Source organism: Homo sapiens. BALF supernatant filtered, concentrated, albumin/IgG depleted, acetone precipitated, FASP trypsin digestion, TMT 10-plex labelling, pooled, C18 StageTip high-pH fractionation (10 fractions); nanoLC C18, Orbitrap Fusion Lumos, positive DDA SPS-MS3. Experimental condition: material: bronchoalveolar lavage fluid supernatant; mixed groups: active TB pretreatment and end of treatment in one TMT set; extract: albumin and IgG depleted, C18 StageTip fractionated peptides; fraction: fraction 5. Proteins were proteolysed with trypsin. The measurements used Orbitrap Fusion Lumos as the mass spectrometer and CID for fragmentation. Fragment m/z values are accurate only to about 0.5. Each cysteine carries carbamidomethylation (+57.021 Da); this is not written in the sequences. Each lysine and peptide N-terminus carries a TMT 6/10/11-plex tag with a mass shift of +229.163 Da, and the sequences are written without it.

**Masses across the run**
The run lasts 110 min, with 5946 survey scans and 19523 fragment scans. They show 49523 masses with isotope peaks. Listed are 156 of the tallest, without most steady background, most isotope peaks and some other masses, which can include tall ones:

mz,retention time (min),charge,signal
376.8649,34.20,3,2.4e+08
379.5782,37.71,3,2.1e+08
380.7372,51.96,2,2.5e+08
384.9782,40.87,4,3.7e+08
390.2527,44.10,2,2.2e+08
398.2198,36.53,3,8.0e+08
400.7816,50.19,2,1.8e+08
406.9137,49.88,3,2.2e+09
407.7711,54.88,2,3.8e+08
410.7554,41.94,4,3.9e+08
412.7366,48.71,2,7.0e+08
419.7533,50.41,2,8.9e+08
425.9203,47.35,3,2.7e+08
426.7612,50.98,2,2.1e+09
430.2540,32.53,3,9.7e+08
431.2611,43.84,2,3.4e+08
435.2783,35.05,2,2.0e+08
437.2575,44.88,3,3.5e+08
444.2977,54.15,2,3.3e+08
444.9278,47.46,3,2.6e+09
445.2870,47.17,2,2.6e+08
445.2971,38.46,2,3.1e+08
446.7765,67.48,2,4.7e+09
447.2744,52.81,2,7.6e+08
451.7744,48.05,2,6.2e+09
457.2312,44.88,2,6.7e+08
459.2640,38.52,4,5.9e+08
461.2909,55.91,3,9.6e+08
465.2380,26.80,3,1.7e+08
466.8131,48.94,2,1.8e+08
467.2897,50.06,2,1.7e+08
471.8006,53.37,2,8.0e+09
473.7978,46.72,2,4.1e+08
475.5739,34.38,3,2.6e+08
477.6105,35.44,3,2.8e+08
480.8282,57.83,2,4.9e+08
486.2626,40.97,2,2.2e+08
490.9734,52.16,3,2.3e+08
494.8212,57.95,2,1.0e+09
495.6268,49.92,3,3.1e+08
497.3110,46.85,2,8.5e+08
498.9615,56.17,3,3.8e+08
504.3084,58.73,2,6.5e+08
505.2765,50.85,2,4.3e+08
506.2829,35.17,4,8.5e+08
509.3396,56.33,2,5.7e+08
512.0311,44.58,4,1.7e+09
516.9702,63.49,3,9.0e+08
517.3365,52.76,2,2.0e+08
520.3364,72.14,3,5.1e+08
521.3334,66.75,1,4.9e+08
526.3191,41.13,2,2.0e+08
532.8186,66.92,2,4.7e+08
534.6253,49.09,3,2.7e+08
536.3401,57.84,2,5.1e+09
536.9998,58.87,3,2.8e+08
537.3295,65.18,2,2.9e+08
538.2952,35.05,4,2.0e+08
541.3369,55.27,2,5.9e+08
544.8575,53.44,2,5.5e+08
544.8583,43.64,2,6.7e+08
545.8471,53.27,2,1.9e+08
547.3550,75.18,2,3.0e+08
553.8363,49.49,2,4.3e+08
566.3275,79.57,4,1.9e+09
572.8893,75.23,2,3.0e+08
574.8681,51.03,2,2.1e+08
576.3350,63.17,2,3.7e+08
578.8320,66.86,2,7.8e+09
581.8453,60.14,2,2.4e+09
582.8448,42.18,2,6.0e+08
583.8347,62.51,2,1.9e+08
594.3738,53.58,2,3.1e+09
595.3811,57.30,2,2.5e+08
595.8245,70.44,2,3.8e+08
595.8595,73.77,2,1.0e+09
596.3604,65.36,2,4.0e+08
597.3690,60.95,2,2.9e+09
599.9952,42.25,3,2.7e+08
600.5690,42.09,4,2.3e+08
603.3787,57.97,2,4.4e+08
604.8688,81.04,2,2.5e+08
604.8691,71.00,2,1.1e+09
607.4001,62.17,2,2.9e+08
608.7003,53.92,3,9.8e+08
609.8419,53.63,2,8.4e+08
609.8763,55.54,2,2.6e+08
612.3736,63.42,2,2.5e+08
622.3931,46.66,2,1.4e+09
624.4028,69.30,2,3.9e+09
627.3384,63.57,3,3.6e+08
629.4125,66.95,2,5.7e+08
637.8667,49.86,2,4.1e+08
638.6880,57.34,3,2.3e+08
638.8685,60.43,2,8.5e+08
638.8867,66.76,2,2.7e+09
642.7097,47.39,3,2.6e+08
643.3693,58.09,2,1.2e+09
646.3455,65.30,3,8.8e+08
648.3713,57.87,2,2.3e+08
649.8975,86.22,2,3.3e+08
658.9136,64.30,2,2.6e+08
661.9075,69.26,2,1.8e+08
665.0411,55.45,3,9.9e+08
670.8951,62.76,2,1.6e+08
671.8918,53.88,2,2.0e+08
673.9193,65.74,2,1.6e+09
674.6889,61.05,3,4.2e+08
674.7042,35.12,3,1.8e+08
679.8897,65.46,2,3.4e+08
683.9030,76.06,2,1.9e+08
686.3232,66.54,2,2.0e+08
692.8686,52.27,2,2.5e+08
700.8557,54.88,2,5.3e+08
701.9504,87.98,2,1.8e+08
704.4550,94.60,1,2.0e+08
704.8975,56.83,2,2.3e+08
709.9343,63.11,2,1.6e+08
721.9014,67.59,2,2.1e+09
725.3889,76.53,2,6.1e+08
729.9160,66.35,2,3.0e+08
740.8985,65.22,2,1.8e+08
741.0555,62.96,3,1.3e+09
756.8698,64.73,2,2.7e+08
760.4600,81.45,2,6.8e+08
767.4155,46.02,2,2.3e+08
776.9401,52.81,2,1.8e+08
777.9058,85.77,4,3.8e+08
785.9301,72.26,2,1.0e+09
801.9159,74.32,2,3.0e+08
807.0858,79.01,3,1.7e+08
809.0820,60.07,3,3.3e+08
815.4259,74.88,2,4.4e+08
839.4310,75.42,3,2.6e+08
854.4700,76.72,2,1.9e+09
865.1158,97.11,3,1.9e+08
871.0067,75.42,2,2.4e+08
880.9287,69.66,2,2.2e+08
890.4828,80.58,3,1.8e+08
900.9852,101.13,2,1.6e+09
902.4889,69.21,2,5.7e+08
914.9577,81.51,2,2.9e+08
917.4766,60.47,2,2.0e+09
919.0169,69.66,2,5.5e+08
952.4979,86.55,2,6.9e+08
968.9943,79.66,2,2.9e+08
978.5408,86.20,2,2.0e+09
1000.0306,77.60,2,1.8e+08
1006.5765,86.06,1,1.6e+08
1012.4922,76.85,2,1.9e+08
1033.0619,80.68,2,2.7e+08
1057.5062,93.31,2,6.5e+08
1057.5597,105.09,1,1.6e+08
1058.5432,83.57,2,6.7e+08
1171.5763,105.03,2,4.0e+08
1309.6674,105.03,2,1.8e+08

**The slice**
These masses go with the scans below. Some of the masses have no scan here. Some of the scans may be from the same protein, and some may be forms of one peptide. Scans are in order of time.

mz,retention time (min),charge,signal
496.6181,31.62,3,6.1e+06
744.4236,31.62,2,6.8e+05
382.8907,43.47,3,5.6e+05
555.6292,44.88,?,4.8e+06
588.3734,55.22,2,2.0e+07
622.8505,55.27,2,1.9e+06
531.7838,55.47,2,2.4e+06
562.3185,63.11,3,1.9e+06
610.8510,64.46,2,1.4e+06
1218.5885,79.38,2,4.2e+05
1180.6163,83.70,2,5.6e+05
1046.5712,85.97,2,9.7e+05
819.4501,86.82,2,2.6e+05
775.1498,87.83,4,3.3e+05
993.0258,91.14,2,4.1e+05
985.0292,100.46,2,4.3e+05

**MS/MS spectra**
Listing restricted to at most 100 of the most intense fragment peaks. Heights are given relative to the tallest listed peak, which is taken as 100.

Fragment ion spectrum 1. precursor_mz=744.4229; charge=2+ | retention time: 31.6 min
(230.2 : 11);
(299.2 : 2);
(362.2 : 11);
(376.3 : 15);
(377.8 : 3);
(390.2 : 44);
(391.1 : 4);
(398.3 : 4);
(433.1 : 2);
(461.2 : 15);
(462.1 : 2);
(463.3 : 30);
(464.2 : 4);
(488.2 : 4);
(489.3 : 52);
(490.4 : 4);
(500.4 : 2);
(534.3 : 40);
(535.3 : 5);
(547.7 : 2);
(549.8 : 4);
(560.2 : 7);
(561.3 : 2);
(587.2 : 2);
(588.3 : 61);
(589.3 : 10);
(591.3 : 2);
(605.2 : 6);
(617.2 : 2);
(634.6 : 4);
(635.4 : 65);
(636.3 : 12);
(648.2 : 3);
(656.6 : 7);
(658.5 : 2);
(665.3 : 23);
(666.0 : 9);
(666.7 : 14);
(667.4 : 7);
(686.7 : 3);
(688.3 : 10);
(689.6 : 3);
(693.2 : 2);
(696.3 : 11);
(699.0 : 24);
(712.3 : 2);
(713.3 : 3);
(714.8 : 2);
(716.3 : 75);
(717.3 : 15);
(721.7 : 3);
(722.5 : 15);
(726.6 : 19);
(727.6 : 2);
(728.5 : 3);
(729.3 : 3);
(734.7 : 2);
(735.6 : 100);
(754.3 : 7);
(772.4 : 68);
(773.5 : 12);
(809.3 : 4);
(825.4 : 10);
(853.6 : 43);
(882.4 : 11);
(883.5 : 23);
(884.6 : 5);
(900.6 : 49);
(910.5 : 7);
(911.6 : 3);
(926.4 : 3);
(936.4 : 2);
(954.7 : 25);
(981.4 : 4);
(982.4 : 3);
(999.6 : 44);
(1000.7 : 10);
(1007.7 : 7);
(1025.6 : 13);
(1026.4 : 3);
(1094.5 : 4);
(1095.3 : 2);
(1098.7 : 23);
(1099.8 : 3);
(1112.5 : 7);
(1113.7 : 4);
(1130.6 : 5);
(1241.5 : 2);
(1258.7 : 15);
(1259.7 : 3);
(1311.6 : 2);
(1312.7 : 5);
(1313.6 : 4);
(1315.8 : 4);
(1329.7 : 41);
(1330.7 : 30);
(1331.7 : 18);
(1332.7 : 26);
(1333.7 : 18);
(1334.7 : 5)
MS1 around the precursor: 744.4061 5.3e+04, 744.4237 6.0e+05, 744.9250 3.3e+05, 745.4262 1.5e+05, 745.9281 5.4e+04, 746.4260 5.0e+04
Interpreted peaks: 362.2: a1, 376.3: y1, 390.2: b1, 391.1: b1 isotope, 461.2: a2, 463.3: y2, 464.2: y2 isotope, 489.3: b2, 490.4: b2 isotope, 534.3: y3, 535.3: y3 isotope, 549.8: y8^2+, 560.2: a3, 588.3: b3, 589.3: b3 isotope, 635.4: y4, 636.3: y4 isotope, 716.3: b4, 717.3: b4 isotope, 735.6: prec-H2O^2+, 772.4: y5, 773.5: y5 isotope, 825.4: a5, 853.6: b5, 882.4: y6-H2O, 883.5: y6-NH3, 884.6: y6-NH3 isotope, 900.6: y6, 936.4: b6-H2O, 999.6: y7, 1000.7: y7 isotope, 1025.6: b7, 1026.4: b7 isotope, 1094.5: b8-H2O, 1095.3: b8-H2O isotope, 1098.7: y8, 1099.8: y8 isotope, 1112.5: b8, 1113.7: b8 isotope
Proposed peptides:
1) CVVQHTASK [0.99]
Source protein: Immunoglobulin delta heavy chain (P0DOX3) (or a close relative)

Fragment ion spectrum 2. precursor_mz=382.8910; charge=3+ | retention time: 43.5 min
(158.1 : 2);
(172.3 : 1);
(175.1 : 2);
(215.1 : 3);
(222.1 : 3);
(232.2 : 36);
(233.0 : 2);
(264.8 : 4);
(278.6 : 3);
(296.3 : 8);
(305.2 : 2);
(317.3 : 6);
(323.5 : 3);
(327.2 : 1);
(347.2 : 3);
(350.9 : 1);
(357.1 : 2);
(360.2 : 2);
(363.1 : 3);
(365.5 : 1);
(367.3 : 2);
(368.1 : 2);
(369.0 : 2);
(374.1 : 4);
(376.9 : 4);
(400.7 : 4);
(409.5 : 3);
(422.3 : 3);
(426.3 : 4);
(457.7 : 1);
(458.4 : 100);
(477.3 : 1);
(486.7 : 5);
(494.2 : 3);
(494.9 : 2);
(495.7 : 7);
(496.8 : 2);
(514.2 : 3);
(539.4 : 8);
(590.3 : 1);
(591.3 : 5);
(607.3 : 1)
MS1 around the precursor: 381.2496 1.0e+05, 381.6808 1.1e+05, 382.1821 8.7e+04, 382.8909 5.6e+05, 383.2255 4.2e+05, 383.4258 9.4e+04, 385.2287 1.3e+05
Interpreted peaks: 175.1: y1, 215.1: y2-NH3, 222.1: b2^2+, 232.2: y2, 296.3: y5^2+, 347.2: y3, 400.7: b5^2+, 426.3: b2-NH3, 458.4: b6^2+, 486.7: b7^2+, 494.2: y4, 539.4: b3-NH3, 591.3: y5
Proposed peptides:
1) RGLPFDGR [0.99]
Source protein: Thimet oligopeptidase (THOP1, P52888)

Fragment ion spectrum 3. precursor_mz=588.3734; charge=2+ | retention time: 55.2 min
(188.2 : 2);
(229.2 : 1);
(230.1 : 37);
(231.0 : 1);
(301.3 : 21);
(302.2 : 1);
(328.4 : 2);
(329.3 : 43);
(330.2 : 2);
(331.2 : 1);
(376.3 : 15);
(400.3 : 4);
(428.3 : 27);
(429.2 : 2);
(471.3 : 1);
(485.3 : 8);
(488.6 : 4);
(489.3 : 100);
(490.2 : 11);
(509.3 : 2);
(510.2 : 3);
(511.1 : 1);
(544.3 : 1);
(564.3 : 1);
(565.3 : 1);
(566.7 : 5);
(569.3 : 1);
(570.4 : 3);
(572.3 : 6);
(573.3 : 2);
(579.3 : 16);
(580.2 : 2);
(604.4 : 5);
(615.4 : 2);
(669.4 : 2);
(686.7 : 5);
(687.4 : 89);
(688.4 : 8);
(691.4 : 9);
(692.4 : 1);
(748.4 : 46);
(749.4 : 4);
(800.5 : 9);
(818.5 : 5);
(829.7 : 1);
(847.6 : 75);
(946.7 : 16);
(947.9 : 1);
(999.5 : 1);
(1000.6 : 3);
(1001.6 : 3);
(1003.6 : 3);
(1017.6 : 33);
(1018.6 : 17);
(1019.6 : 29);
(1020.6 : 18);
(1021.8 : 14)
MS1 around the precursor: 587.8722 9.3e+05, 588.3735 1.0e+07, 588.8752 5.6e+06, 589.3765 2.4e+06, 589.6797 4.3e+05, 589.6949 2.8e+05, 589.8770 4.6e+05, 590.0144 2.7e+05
Interpreted peaks: 301.3: a1, 329.3: b1, 376.3: y1, 400.3: a2, 428.3: b2, 429.2: b2 isotope, 485.3: b3, 489.3: y2, 490.2: y2 isotope, 572.3: b4, 573.3: b4 isotope, 579.3: prec-H2O^2+, 604.4: y3, 669.4: b5-H2O, 687.4: b5, 688.4: b5 isotope, 691.4: y4, 692.4: y4 isotope, 748.4: y5, 749.4: y5 isotope, 800.5: b6, 847.6: y6
Proposed peptides:
1) VVGSDLK [0.99]
Source protein: Immunoglobulin delta heavy chain (P0DOX3) (or a close relative)

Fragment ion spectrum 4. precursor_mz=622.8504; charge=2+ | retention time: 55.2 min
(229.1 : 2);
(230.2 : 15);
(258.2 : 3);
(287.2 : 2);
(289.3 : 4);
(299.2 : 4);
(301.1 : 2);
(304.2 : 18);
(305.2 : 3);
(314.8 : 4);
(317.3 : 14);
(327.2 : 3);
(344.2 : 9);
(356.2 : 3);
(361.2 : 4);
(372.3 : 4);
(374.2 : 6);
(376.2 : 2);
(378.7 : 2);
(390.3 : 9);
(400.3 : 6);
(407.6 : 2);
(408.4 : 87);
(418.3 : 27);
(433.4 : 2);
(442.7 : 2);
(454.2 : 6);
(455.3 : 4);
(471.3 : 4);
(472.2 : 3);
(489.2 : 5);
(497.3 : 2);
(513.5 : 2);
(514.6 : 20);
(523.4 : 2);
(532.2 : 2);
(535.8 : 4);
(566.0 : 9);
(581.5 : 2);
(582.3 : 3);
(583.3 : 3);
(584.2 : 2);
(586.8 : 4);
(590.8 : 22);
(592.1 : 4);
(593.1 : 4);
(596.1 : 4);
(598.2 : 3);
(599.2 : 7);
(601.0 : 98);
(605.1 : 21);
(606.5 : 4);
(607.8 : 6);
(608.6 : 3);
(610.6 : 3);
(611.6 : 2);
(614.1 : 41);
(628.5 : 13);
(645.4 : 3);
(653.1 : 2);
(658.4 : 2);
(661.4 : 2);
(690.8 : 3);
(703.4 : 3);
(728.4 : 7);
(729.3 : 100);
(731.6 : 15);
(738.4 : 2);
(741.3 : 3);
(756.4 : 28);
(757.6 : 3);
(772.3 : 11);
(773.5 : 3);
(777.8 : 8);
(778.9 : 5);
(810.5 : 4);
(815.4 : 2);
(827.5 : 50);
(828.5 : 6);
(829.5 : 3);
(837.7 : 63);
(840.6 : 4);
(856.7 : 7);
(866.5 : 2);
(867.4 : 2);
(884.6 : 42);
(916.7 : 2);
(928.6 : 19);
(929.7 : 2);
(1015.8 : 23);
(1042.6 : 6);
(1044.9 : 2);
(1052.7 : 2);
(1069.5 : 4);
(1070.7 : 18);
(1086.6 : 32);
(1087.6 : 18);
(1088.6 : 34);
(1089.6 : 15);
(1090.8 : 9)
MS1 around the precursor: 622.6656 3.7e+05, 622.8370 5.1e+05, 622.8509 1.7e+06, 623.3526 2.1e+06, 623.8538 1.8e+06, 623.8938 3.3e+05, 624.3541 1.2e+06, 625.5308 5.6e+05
Interpreted peaks: 289.3: a1, 317.3: b1, 344.2: y2-NH3, 361.2: y2, 390.3: a2, 400.3: b2-H2O, 418.3: b2, 471.3: y3-H2O, 497.3: b3-H2O, 614.1: prec-H2O^2+, 628.5: b4, 756.4: b5, 757.6: b5 isotope, 810.5: y6-NH3, 827.5: y6, 828.5: y6 isotope, 866.5: b6-H2O, 884.6: b6, 928.6: y7, 929.7: y7 isotope, 1052.7: b7-H2O, 1070.7: b7
Proposed peptides:
1) STPLQQWR [0.99]
Source protein: Immunoglobulin delta heavy chain (P0DOX3) (or a close relative)

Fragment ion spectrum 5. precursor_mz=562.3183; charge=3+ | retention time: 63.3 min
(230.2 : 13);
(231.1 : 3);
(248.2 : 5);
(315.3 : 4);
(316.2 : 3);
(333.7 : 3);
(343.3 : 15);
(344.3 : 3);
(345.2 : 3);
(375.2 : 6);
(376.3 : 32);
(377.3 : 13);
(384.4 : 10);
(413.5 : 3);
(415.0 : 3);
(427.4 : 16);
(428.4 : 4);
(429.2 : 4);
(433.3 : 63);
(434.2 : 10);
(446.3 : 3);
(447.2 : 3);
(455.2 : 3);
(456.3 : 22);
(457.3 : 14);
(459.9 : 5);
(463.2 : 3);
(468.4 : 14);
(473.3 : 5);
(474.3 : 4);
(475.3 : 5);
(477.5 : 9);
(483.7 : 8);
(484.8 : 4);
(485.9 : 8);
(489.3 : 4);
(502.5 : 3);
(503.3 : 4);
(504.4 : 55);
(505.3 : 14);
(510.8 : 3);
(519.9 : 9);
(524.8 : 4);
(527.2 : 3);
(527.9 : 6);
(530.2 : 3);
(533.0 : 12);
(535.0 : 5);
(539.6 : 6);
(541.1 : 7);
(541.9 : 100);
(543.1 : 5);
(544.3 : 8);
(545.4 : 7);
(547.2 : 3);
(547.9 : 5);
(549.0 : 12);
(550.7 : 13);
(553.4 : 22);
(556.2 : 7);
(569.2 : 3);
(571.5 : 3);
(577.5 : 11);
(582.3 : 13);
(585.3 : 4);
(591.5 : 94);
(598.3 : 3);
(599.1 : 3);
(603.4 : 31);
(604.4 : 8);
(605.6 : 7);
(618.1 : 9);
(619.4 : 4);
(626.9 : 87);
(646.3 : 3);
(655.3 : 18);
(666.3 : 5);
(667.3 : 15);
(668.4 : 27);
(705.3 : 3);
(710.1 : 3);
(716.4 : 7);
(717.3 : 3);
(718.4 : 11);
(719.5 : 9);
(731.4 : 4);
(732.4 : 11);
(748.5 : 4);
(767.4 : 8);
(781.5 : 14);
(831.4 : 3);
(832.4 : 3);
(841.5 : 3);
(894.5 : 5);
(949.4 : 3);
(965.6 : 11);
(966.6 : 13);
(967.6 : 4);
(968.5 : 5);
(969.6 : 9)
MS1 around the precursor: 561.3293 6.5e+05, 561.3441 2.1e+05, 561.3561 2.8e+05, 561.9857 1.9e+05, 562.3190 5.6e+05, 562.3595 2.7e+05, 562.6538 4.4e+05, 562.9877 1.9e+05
Interpreted peaks: 376.3: y1, 384.4: b5^2+, 433.3: y2, 434.2: y2 isotope, 468.4: b6-H2O^2+, 477.5: b6^2+, 504.4: y3, 505.3: y3 isotope, 533.0: b7-H2O^2+, 541.9: b7^2+, 553.4: b3, 591.5: b8^2+, 603.4: y4, 604.4: y4 isotope, 618.1: b9-H2O^2+, 626.9: b9^2+, 655.3: b10^2+, 666.3: b4, 732.4: y5, 767.4: b5
Proposed peptides:
1) DAHLTWEVAGK [0.99]
Source protein: Immunoglobulin delta heavy chain (P0DOX3) (or a close relative)

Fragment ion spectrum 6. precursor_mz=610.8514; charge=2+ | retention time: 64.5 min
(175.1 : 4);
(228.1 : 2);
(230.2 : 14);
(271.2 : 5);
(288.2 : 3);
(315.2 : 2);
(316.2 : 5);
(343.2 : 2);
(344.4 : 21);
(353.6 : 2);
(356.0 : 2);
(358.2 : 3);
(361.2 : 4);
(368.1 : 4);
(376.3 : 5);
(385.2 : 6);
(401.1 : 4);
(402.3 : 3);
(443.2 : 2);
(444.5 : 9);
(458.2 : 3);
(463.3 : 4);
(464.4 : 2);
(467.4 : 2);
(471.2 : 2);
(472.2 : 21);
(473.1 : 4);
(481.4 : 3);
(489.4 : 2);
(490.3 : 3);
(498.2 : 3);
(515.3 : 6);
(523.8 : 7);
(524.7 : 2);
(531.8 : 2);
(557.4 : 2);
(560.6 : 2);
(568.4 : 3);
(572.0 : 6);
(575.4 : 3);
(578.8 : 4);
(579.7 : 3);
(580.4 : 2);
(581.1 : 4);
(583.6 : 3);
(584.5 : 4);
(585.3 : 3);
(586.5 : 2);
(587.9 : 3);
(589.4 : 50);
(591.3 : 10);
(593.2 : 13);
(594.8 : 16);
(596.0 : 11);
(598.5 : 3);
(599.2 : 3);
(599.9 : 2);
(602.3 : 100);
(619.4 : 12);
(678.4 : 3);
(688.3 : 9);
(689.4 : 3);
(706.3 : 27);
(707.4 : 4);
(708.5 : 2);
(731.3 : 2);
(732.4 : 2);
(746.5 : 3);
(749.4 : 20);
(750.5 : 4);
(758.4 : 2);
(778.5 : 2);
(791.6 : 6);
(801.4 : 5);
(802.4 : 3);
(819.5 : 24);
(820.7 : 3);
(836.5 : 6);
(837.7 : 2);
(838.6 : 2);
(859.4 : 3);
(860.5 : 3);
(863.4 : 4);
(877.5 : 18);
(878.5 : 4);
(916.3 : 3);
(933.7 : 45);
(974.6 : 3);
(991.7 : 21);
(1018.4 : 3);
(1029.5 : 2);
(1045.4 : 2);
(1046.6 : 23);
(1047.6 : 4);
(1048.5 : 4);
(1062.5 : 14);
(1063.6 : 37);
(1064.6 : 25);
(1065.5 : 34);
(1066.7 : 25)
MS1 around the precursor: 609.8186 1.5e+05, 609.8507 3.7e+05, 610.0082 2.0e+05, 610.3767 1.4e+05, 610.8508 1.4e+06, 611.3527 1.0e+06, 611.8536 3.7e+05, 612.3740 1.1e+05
Interpreted peaks: 175.1: y1, 288.2: y2, 316.2: a1, 385.2: y3-NH3, 402.3: y3, 472.2: b2, 473.1: b2 isotope, 515.3: y4, 591.3: a3, 619.4: b3, 678.4: a4, 688.3: b4-H2O, 706.3: b4, 707.4: b4 isotope, 732.4: y6-NH3, 749.4: y6, 750.5: y6 isotope, 801.4: b5-H2O, 819.5: b5, 859.4: y7-H2O, 877.5: y7, 878.5: y7 isotope, 933.7: b6, 1046.6: b7, 1047.6: b7 isotope
Proposed peptides:
1) NQFSLNLR [0.99]
Source protein: Immunoglobulin delta heavy chain (P0DOX3)

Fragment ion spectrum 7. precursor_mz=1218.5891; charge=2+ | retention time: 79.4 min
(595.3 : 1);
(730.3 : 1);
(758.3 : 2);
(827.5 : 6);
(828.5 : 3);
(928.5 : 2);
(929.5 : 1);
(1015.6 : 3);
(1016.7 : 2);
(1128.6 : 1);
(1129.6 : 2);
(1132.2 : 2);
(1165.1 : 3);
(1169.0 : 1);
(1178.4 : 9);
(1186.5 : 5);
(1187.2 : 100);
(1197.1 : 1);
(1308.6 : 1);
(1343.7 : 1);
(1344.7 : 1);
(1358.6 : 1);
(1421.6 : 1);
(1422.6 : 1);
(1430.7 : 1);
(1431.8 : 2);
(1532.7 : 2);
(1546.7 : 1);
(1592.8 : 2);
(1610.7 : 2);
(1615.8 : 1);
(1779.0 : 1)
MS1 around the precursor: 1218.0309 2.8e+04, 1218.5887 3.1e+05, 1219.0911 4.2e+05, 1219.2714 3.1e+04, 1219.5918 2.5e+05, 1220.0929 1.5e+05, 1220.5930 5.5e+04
Interpreted peaks: 595.3: b3, 758.3: b4, 827.5: y6, 828.5: y6 isotope, 928.5: y7, 929.5: y7 isotope, 1015.6: y8, 1308.6: b9, 1421.6: b10, 1422.6: b10 isotope
Proposed peptides:
1) DSYYM(+15.99)TSSQLSTPLQQWR [0.90]
Source protein: Immunoglobulin delta heavy chain (P0DOX3) (or a close relative)

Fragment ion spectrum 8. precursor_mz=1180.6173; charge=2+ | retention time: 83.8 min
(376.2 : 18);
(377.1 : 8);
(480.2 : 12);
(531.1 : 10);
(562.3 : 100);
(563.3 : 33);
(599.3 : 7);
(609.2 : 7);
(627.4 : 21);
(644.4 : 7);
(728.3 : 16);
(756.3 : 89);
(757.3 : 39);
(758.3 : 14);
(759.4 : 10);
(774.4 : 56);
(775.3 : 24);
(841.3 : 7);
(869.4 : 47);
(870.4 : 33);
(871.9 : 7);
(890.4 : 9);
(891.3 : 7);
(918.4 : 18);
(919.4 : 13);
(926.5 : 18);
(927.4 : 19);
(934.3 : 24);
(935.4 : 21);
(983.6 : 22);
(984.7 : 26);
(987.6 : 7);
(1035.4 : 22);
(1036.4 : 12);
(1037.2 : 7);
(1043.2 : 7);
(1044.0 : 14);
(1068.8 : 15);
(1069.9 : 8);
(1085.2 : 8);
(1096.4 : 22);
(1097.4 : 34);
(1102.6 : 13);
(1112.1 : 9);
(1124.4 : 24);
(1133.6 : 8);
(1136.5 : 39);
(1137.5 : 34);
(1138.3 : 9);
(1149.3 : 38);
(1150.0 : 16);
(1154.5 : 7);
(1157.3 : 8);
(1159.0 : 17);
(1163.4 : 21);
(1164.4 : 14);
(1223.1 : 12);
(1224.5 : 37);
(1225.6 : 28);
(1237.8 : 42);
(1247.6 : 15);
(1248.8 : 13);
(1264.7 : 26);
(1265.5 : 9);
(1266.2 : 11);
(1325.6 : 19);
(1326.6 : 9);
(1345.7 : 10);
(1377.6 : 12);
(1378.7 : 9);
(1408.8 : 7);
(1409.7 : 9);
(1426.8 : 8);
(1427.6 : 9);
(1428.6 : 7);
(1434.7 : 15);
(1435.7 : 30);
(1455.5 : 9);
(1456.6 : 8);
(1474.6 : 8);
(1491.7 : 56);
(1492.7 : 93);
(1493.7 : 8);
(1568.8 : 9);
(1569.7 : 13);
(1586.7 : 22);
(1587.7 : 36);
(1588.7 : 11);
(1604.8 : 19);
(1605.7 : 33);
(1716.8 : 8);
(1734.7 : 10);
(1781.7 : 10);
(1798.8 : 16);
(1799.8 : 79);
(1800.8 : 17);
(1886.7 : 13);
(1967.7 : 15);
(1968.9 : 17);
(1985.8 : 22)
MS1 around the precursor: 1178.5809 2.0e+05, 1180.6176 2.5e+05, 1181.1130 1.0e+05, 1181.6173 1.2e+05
Interpreted peaks: 376.2: y1, 480.2: b2, 562.3: y3, 563.3: y3 isotope, 599.3: a3, 609.2: b3-H2O, 627.4: b3, 728.3: a4, 756.3: b4, 757.3: b4 isotope, 774.4: y5, 775.3: y5 isotope, 841.3: a5, 869.4: b5, 870.4: b5 isotope, 926.5: b6, 934.3: y6, 984.7: y16^2+, 1035.4: y7, 1036.4: y7 isotope, 1096.4: b8, 1136.5: y8, 1137.5: y8 isotope, 1224.5: b9, 1225.6: b9 isotope, 1247.6: y9-NH3, 1264.7: y9, 1265.5: y9 isotope, 1325.6: b10, 1326.6: b10 isotope, 1377.6: y10, 1378.7: y10 isotope, 1408.8: b11-H2O, 1409.7: b11-NH3, 1426.8: b11, 1434.7: y11, 1474.6: y12-NH3, 1491.7: y12, 1569.7: b12-NH3, 1586.7: b12, 1604.8: y13, 1716.8: y14-NH3, 1781.7: b14-NH3, 1798.8: b14
Proposed peptides:
1) YSFEIGGLQTTCPDSVK [0.99]
Source protein: Alpha-N-acetylgalactosaminide alpha-2,6-sialyltransferase 1 (ST6GALNAC1, Q9NSC7)

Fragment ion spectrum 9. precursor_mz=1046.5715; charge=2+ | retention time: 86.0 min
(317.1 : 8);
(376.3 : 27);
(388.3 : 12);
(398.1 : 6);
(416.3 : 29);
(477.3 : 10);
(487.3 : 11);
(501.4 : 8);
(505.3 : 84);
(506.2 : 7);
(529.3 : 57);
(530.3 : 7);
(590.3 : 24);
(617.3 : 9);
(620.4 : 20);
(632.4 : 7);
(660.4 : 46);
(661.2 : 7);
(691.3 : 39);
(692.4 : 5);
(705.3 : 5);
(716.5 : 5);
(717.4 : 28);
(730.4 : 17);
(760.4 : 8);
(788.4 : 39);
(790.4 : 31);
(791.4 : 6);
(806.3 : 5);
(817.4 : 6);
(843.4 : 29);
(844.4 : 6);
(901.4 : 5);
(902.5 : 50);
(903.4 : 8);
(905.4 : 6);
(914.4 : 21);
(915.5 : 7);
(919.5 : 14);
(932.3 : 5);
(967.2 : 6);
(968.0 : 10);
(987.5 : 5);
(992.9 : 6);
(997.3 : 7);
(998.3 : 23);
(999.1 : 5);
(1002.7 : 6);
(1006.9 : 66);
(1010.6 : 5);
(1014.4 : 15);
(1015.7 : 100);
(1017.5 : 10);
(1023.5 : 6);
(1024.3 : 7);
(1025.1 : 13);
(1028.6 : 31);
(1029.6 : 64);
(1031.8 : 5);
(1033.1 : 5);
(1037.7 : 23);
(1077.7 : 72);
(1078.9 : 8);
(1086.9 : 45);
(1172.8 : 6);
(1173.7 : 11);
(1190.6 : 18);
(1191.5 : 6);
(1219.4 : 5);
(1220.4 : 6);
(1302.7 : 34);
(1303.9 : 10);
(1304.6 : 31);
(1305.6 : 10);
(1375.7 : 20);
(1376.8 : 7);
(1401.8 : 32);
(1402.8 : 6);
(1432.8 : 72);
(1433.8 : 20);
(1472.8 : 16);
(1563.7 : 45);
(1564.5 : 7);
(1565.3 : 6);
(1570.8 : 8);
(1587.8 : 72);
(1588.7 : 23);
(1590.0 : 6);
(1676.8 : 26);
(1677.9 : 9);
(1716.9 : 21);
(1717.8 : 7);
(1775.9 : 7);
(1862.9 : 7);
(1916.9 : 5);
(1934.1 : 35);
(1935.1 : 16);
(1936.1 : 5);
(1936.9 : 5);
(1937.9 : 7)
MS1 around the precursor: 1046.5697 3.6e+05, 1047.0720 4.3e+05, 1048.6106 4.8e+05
Interpreted peaks: 317.1: b1, 376.3: y1, 388.3: a2, 416.3: b2, 487.3: y2-H2O, 501.4: a3, 505.3: y2, 506.2: y2 isotope, 529.3: b3, 530.3: b3 isotope, 620.4: y3, 632.4: a4, 660.4: b4, 661.2: b4 isotope, 691.3: y4, 692.4: y4 isotope, 717.4: b5, 760.4: a6, 788.4: b6, 790.4: y5, 791.4: y5 isotope, 901.4: y6-H2O, 902.5: b7, 903.4: b7 isotope, 919.5: y6, 987.5: a8, 1015.7: b8, 1037.7: prec-H2O^2+, 1077.7: y8, 1172.8: y9-H2O, 1173.7: b10, 1190.6: y9, 1191.5: y9 isotope, 1302.7: b11, 1303.9: b11 isotope, 1304.6: y10, 1305.6: y10 isotope, 1375.7: y11, 1376.8: y11 isotope, 1401.8: b12, 1402.8: b12 isotope, 1432.8: y12, 1433.8: y12 isotope, 1472.8: b13, 1563.7: y13, 1570.8: b14-NH3, 1587.8: b14, 1588.7: b14 isotope, 1676.8: y14, 1677.9: y14 isotope, 1716.9: b15, 1717.8: b15 isotope, 1775.9: y15
Proposed peptides:
1) SVLMGANIASEVADEK [0.99]
Source protein: Glycerol-3-phosphate dehydrogenase [NAD(+)], cytoplasmic (GPD1, P21695)

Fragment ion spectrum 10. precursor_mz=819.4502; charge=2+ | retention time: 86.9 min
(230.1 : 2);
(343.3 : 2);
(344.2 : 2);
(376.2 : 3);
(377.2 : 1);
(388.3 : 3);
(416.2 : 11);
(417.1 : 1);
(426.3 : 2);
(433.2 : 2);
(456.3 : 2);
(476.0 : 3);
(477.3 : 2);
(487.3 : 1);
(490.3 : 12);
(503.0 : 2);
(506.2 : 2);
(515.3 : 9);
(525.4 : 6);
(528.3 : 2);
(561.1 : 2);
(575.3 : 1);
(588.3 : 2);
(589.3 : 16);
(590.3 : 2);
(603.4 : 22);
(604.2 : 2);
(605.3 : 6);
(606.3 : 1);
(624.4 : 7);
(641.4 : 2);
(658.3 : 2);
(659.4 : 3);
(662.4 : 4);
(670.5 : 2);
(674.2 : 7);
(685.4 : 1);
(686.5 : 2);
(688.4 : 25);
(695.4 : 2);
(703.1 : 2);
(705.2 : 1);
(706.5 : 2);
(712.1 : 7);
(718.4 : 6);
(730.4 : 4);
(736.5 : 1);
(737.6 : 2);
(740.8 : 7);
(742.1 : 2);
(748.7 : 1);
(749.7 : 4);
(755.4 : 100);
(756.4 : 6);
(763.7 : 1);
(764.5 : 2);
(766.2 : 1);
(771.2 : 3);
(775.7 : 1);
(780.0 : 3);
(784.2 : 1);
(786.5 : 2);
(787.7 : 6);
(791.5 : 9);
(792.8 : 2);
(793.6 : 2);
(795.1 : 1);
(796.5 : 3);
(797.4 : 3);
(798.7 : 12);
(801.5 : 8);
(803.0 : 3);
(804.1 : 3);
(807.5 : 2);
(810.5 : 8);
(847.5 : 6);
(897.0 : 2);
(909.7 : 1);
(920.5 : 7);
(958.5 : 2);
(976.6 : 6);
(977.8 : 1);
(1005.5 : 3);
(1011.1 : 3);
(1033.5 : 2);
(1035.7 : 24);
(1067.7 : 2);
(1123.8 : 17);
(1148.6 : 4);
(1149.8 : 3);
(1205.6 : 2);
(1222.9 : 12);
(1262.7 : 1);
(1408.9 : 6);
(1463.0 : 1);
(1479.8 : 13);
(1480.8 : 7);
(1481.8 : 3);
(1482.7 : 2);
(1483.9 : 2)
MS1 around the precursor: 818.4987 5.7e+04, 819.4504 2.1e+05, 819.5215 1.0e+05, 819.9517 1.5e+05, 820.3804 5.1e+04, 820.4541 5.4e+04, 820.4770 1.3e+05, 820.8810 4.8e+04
Interpreted peaks: 376.2: y1, 388.3: a1, 416.2: b1, 417.1: b1 isotope, 433.2: y2, 490.3: y3, 515.3: b2, 603.4: y4, 604.2: y4 isotope, 662.4: b3, 718.4: y5, 791.5: b4, 810.5: prec-H2O^2+, 847.5: y6, 920.5: b5, 976.6: y7, 1035.7: b6, 1123.8: y8, 1148.6: b7, 1222.9: y9
Proposed peptides:
1) WVFEEDIGGK [0.99]
Source protein: Glycerol-3-phosphate dehydrogenase [NAD(+)], cytoplasmic (GPD1, P21695)

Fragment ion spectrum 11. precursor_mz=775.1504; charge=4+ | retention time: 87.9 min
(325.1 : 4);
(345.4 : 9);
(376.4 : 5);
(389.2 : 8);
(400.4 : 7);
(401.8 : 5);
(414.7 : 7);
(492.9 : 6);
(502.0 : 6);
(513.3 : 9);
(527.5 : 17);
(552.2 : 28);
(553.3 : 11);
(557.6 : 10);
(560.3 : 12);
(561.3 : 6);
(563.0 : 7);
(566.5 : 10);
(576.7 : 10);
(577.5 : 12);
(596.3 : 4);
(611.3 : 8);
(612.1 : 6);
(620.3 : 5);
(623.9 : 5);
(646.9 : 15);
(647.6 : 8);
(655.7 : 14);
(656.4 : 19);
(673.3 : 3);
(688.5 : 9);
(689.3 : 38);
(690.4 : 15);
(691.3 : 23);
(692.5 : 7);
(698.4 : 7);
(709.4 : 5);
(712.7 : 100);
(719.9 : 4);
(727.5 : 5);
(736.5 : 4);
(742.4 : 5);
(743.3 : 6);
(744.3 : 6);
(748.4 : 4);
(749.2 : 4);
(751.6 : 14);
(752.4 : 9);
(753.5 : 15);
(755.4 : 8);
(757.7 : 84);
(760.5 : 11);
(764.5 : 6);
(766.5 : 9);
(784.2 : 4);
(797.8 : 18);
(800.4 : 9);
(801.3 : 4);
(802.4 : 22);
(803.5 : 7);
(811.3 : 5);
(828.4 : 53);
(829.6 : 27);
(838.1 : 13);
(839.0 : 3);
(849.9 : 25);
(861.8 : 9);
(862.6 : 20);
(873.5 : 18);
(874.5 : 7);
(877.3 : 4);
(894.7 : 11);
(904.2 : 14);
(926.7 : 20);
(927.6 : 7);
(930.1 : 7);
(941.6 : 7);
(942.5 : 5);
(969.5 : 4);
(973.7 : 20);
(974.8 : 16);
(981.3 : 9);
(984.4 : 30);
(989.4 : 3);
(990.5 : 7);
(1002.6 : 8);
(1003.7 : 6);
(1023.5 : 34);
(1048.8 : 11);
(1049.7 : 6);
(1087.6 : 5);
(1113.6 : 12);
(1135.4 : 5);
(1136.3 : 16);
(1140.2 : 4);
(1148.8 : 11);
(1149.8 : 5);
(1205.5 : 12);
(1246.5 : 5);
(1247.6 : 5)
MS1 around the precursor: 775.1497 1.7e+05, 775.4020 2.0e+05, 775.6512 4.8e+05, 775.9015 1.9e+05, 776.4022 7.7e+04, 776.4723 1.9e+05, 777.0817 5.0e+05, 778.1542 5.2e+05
Interpreted peaks: 345.4: y5^2+, 389.2: y3, 401.8: y6^2+, 414.7: b5^2+, 527.5: b7^2+, 552.2: y4, 553.3: y4 isotope, 566.5: y9^2+, 576.7: b8^2+, 688.5: y11^2+, 689.3: y5, 690.4: y5 isotope, 691.3: b4, 692.5: b4 isotope, 712.7: b11^2+, 757.7: y20^3+, 800.4: a5, 802.4: y6, 803.5: y6 isotope, 828.4: b5, 829.6: b5 isotope, 838.1: y14^2+, 861.8: b14^2+, 873.5: y7, 874.5: y7 isotope, 894.7: y15^2+, 926.7: b15^2+, 930.1: y16^2+, 973.7: y17^2+, 984.4: b16^2+ or y8-H2O, 1002.6: y8, 1003.7: y8 isotope, 1048.8: b17^2+, 1148.8: b19^2+, 1246.5: y10
Proposed peptides:
1) TFVNHPQVSALLGEEDEEALHYLTR [0.99]
Source protein: Protein SET (SET, Q01105)

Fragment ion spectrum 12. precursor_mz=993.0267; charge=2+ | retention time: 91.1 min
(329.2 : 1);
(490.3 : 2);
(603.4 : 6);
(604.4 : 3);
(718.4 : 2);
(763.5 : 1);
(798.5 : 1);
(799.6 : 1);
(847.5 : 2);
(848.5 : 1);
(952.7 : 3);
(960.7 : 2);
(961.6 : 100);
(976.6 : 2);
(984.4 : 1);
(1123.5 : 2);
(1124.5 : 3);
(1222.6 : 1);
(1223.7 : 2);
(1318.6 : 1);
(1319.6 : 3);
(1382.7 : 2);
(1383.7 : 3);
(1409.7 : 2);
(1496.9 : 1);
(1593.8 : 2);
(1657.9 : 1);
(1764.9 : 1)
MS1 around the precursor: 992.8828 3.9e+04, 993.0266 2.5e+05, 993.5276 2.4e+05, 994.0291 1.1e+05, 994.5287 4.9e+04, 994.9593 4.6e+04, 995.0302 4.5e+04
Relative to scan 10, the neutral mass is about 347.15 Da heavier. Shared peaks include scan 10's y3, y4, y5, y7 and y8. Shifted by that mass: scan 10's b6 to 1382.7 (b9 here).
Interpreted peaks: 329.2: b1, 490.3: y3, 603.4: y4, 604.4: y4 isotope, 718.4: y5, 976.6: y7, 1123.5: y8, 1382.7: b9
Proposed peptides:
1) VTM(+15.99)WVFEEDIGGK [0.90]
Source protein: Glycerol-3-phosphate dehydrogenase [NAD(+)], cytoplasmic (GPD1, P21695)

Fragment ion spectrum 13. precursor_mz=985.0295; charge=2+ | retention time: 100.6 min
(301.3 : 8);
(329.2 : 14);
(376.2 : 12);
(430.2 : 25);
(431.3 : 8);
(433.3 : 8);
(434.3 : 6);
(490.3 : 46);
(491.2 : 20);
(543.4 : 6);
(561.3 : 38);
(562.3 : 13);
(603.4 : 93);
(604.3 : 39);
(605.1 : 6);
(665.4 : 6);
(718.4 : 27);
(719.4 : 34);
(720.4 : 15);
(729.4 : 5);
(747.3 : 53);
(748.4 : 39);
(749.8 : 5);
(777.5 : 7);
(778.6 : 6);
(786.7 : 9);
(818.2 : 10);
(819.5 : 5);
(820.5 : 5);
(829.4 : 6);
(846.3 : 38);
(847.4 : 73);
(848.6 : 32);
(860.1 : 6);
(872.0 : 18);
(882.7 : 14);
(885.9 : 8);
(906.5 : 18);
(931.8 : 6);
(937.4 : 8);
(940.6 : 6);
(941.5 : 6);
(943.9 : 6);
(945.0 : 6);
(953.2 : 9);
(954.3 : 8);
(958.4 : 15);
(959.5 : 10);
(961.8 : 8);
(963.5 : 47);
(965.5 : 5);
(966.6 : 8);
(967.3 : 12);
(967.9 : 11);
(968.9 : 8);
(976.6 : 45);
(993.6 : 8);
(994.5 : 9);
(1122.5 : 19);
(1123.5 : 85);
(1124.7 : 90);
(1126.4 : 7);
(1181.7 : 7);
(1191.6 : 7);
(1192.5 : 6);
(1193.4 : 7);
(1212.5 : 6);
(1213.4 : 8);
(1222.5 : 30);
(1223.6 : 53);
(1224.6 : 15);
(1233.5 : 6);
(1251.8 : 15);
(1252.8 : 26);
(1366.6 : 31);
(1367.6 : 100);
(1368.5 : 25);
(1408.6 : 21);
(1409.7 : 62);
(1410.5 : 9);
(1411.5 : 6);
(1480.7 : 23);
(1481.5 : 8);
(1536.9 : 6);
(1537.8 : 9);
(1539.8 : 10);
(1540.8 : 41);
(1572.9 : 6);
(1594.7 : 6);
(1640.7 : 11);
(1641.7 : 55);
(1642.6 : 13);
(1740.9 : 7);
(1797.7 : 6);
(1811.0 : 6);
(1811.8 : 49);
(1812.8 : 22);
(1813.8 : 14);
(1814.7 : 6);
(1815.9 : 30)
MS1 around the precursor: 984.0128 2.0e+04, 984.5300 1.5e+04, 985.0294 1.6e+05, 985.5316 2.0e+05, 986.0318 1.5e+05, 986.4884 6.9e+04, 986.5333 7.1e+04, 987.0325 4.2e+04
Against scan 12, the neutral mass is about 15.99 Da lighter. Shared peaks include that scan's b1, y3, y4, y5 and y8. Shifted by that mass: that scan's b9 to 1366.6.
Interpreted peaks: 301.3: a1, 329.2: b1, 376.2: y1, 430.2: b2, 431.3: b2 isotope, 433.3: y2, 490.3: y3, 491.2: y3 isotope, 543.4: b3-H2O, 561.3: b3, 562.3: b3 isotope, 603.4: y4, 604.3: y4 isotope, 718.4: y5, 719.4: a4, 729.4: b4-H2O, 747.3: b4, 846.3: b5, 847.4: y6, 848.6: y6 isotope, 958.4: y7-H2O, 959.5: y7-H2O isotope, 965.5: a6, 993.6: b6, 1122.5: b7, 1123.5: y8, 1222.5: y9, 1233.5: b8-H2O, 1251.8: b8, 1366.6: b9, 1408.6: y10, 1536.9: b11, 1539.8: y11, 1640.7: y12
Proposed peptides:
1) VTMWVFEEDIGGK [0.99]
Source protein: Glycerol-3-phosphate dehydrogenase [NAD(+)], cytoplasmic (GPD1, P21695)

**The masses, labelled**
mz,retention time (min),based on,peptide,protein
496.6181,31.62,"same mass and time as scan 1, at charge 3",CVVQHTASK,Immunoglobulin delta heavy chain (P0DOX3) (or a close relative)
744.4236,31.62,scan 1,CVVQHTASK,Immunoglobulin delta heavy chain (P0DOX3) (or a close relative)
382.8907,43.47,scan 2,RGLPFDGR,THOP1
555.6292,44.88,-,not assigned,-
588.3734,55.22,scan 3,VVGSDLK,Immunoglobulin delta heavy chain (P0DOX3) (or a close relative)
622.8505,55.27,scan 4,STPLQQWR,Immunoglobulin delta heavy chain (P0DOX3) (or a close relative)
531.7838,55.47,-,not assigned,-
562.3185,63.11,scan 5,DAHLTWEVAGK,Immunoglobulin delta heavy chain (P0DOX3) (or a close relative)
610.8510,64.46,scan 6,NQFSLNLR,Immunoglobulin delta heavy chain (P0DOX3)
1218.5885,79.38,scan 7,DSYYM(+15.99)TSSQLSTPLQQWR,Immunoglobulin delta heavy chain (P0DOX3) (or a close relative)
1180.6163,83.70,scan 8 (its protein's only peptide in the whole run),YSFEIGGLQTTCPDSVK,ST6GALNAC1 (rests on one peptide)
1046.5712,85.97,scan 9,SVLMGANIASEVADEK,GPD1
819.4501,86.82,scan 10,WVFEEDIGGK,GPD1
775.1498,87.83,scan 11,TFVNHPQVSALLGEEDEEALHYLTR,SET
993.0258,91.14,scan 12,VTM(+15.99)WVFEEDIGGK,GPD1
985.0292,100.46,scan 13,VTMWVFEEDIGGK,GPD1

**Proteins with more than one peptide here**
- Scans 1, 3, 4, 5, 6 and 7: 6 peptides of Immunoglobulin delta heavy chain (P0DOX3). These scans cover residues 78-85, 190-207, 213-221 and 321-338 of its 512 residues. 5 of the peptides could also come from a close relative.
- Scans 9, 10, 12 and 13: 3 peptides of Glycerol-3-phosphate dehydrogenase [NAD(+)], cytoplasmic (GPD1, P21695). These scans cover residues 36-48 and 145-160 of its 349 residues.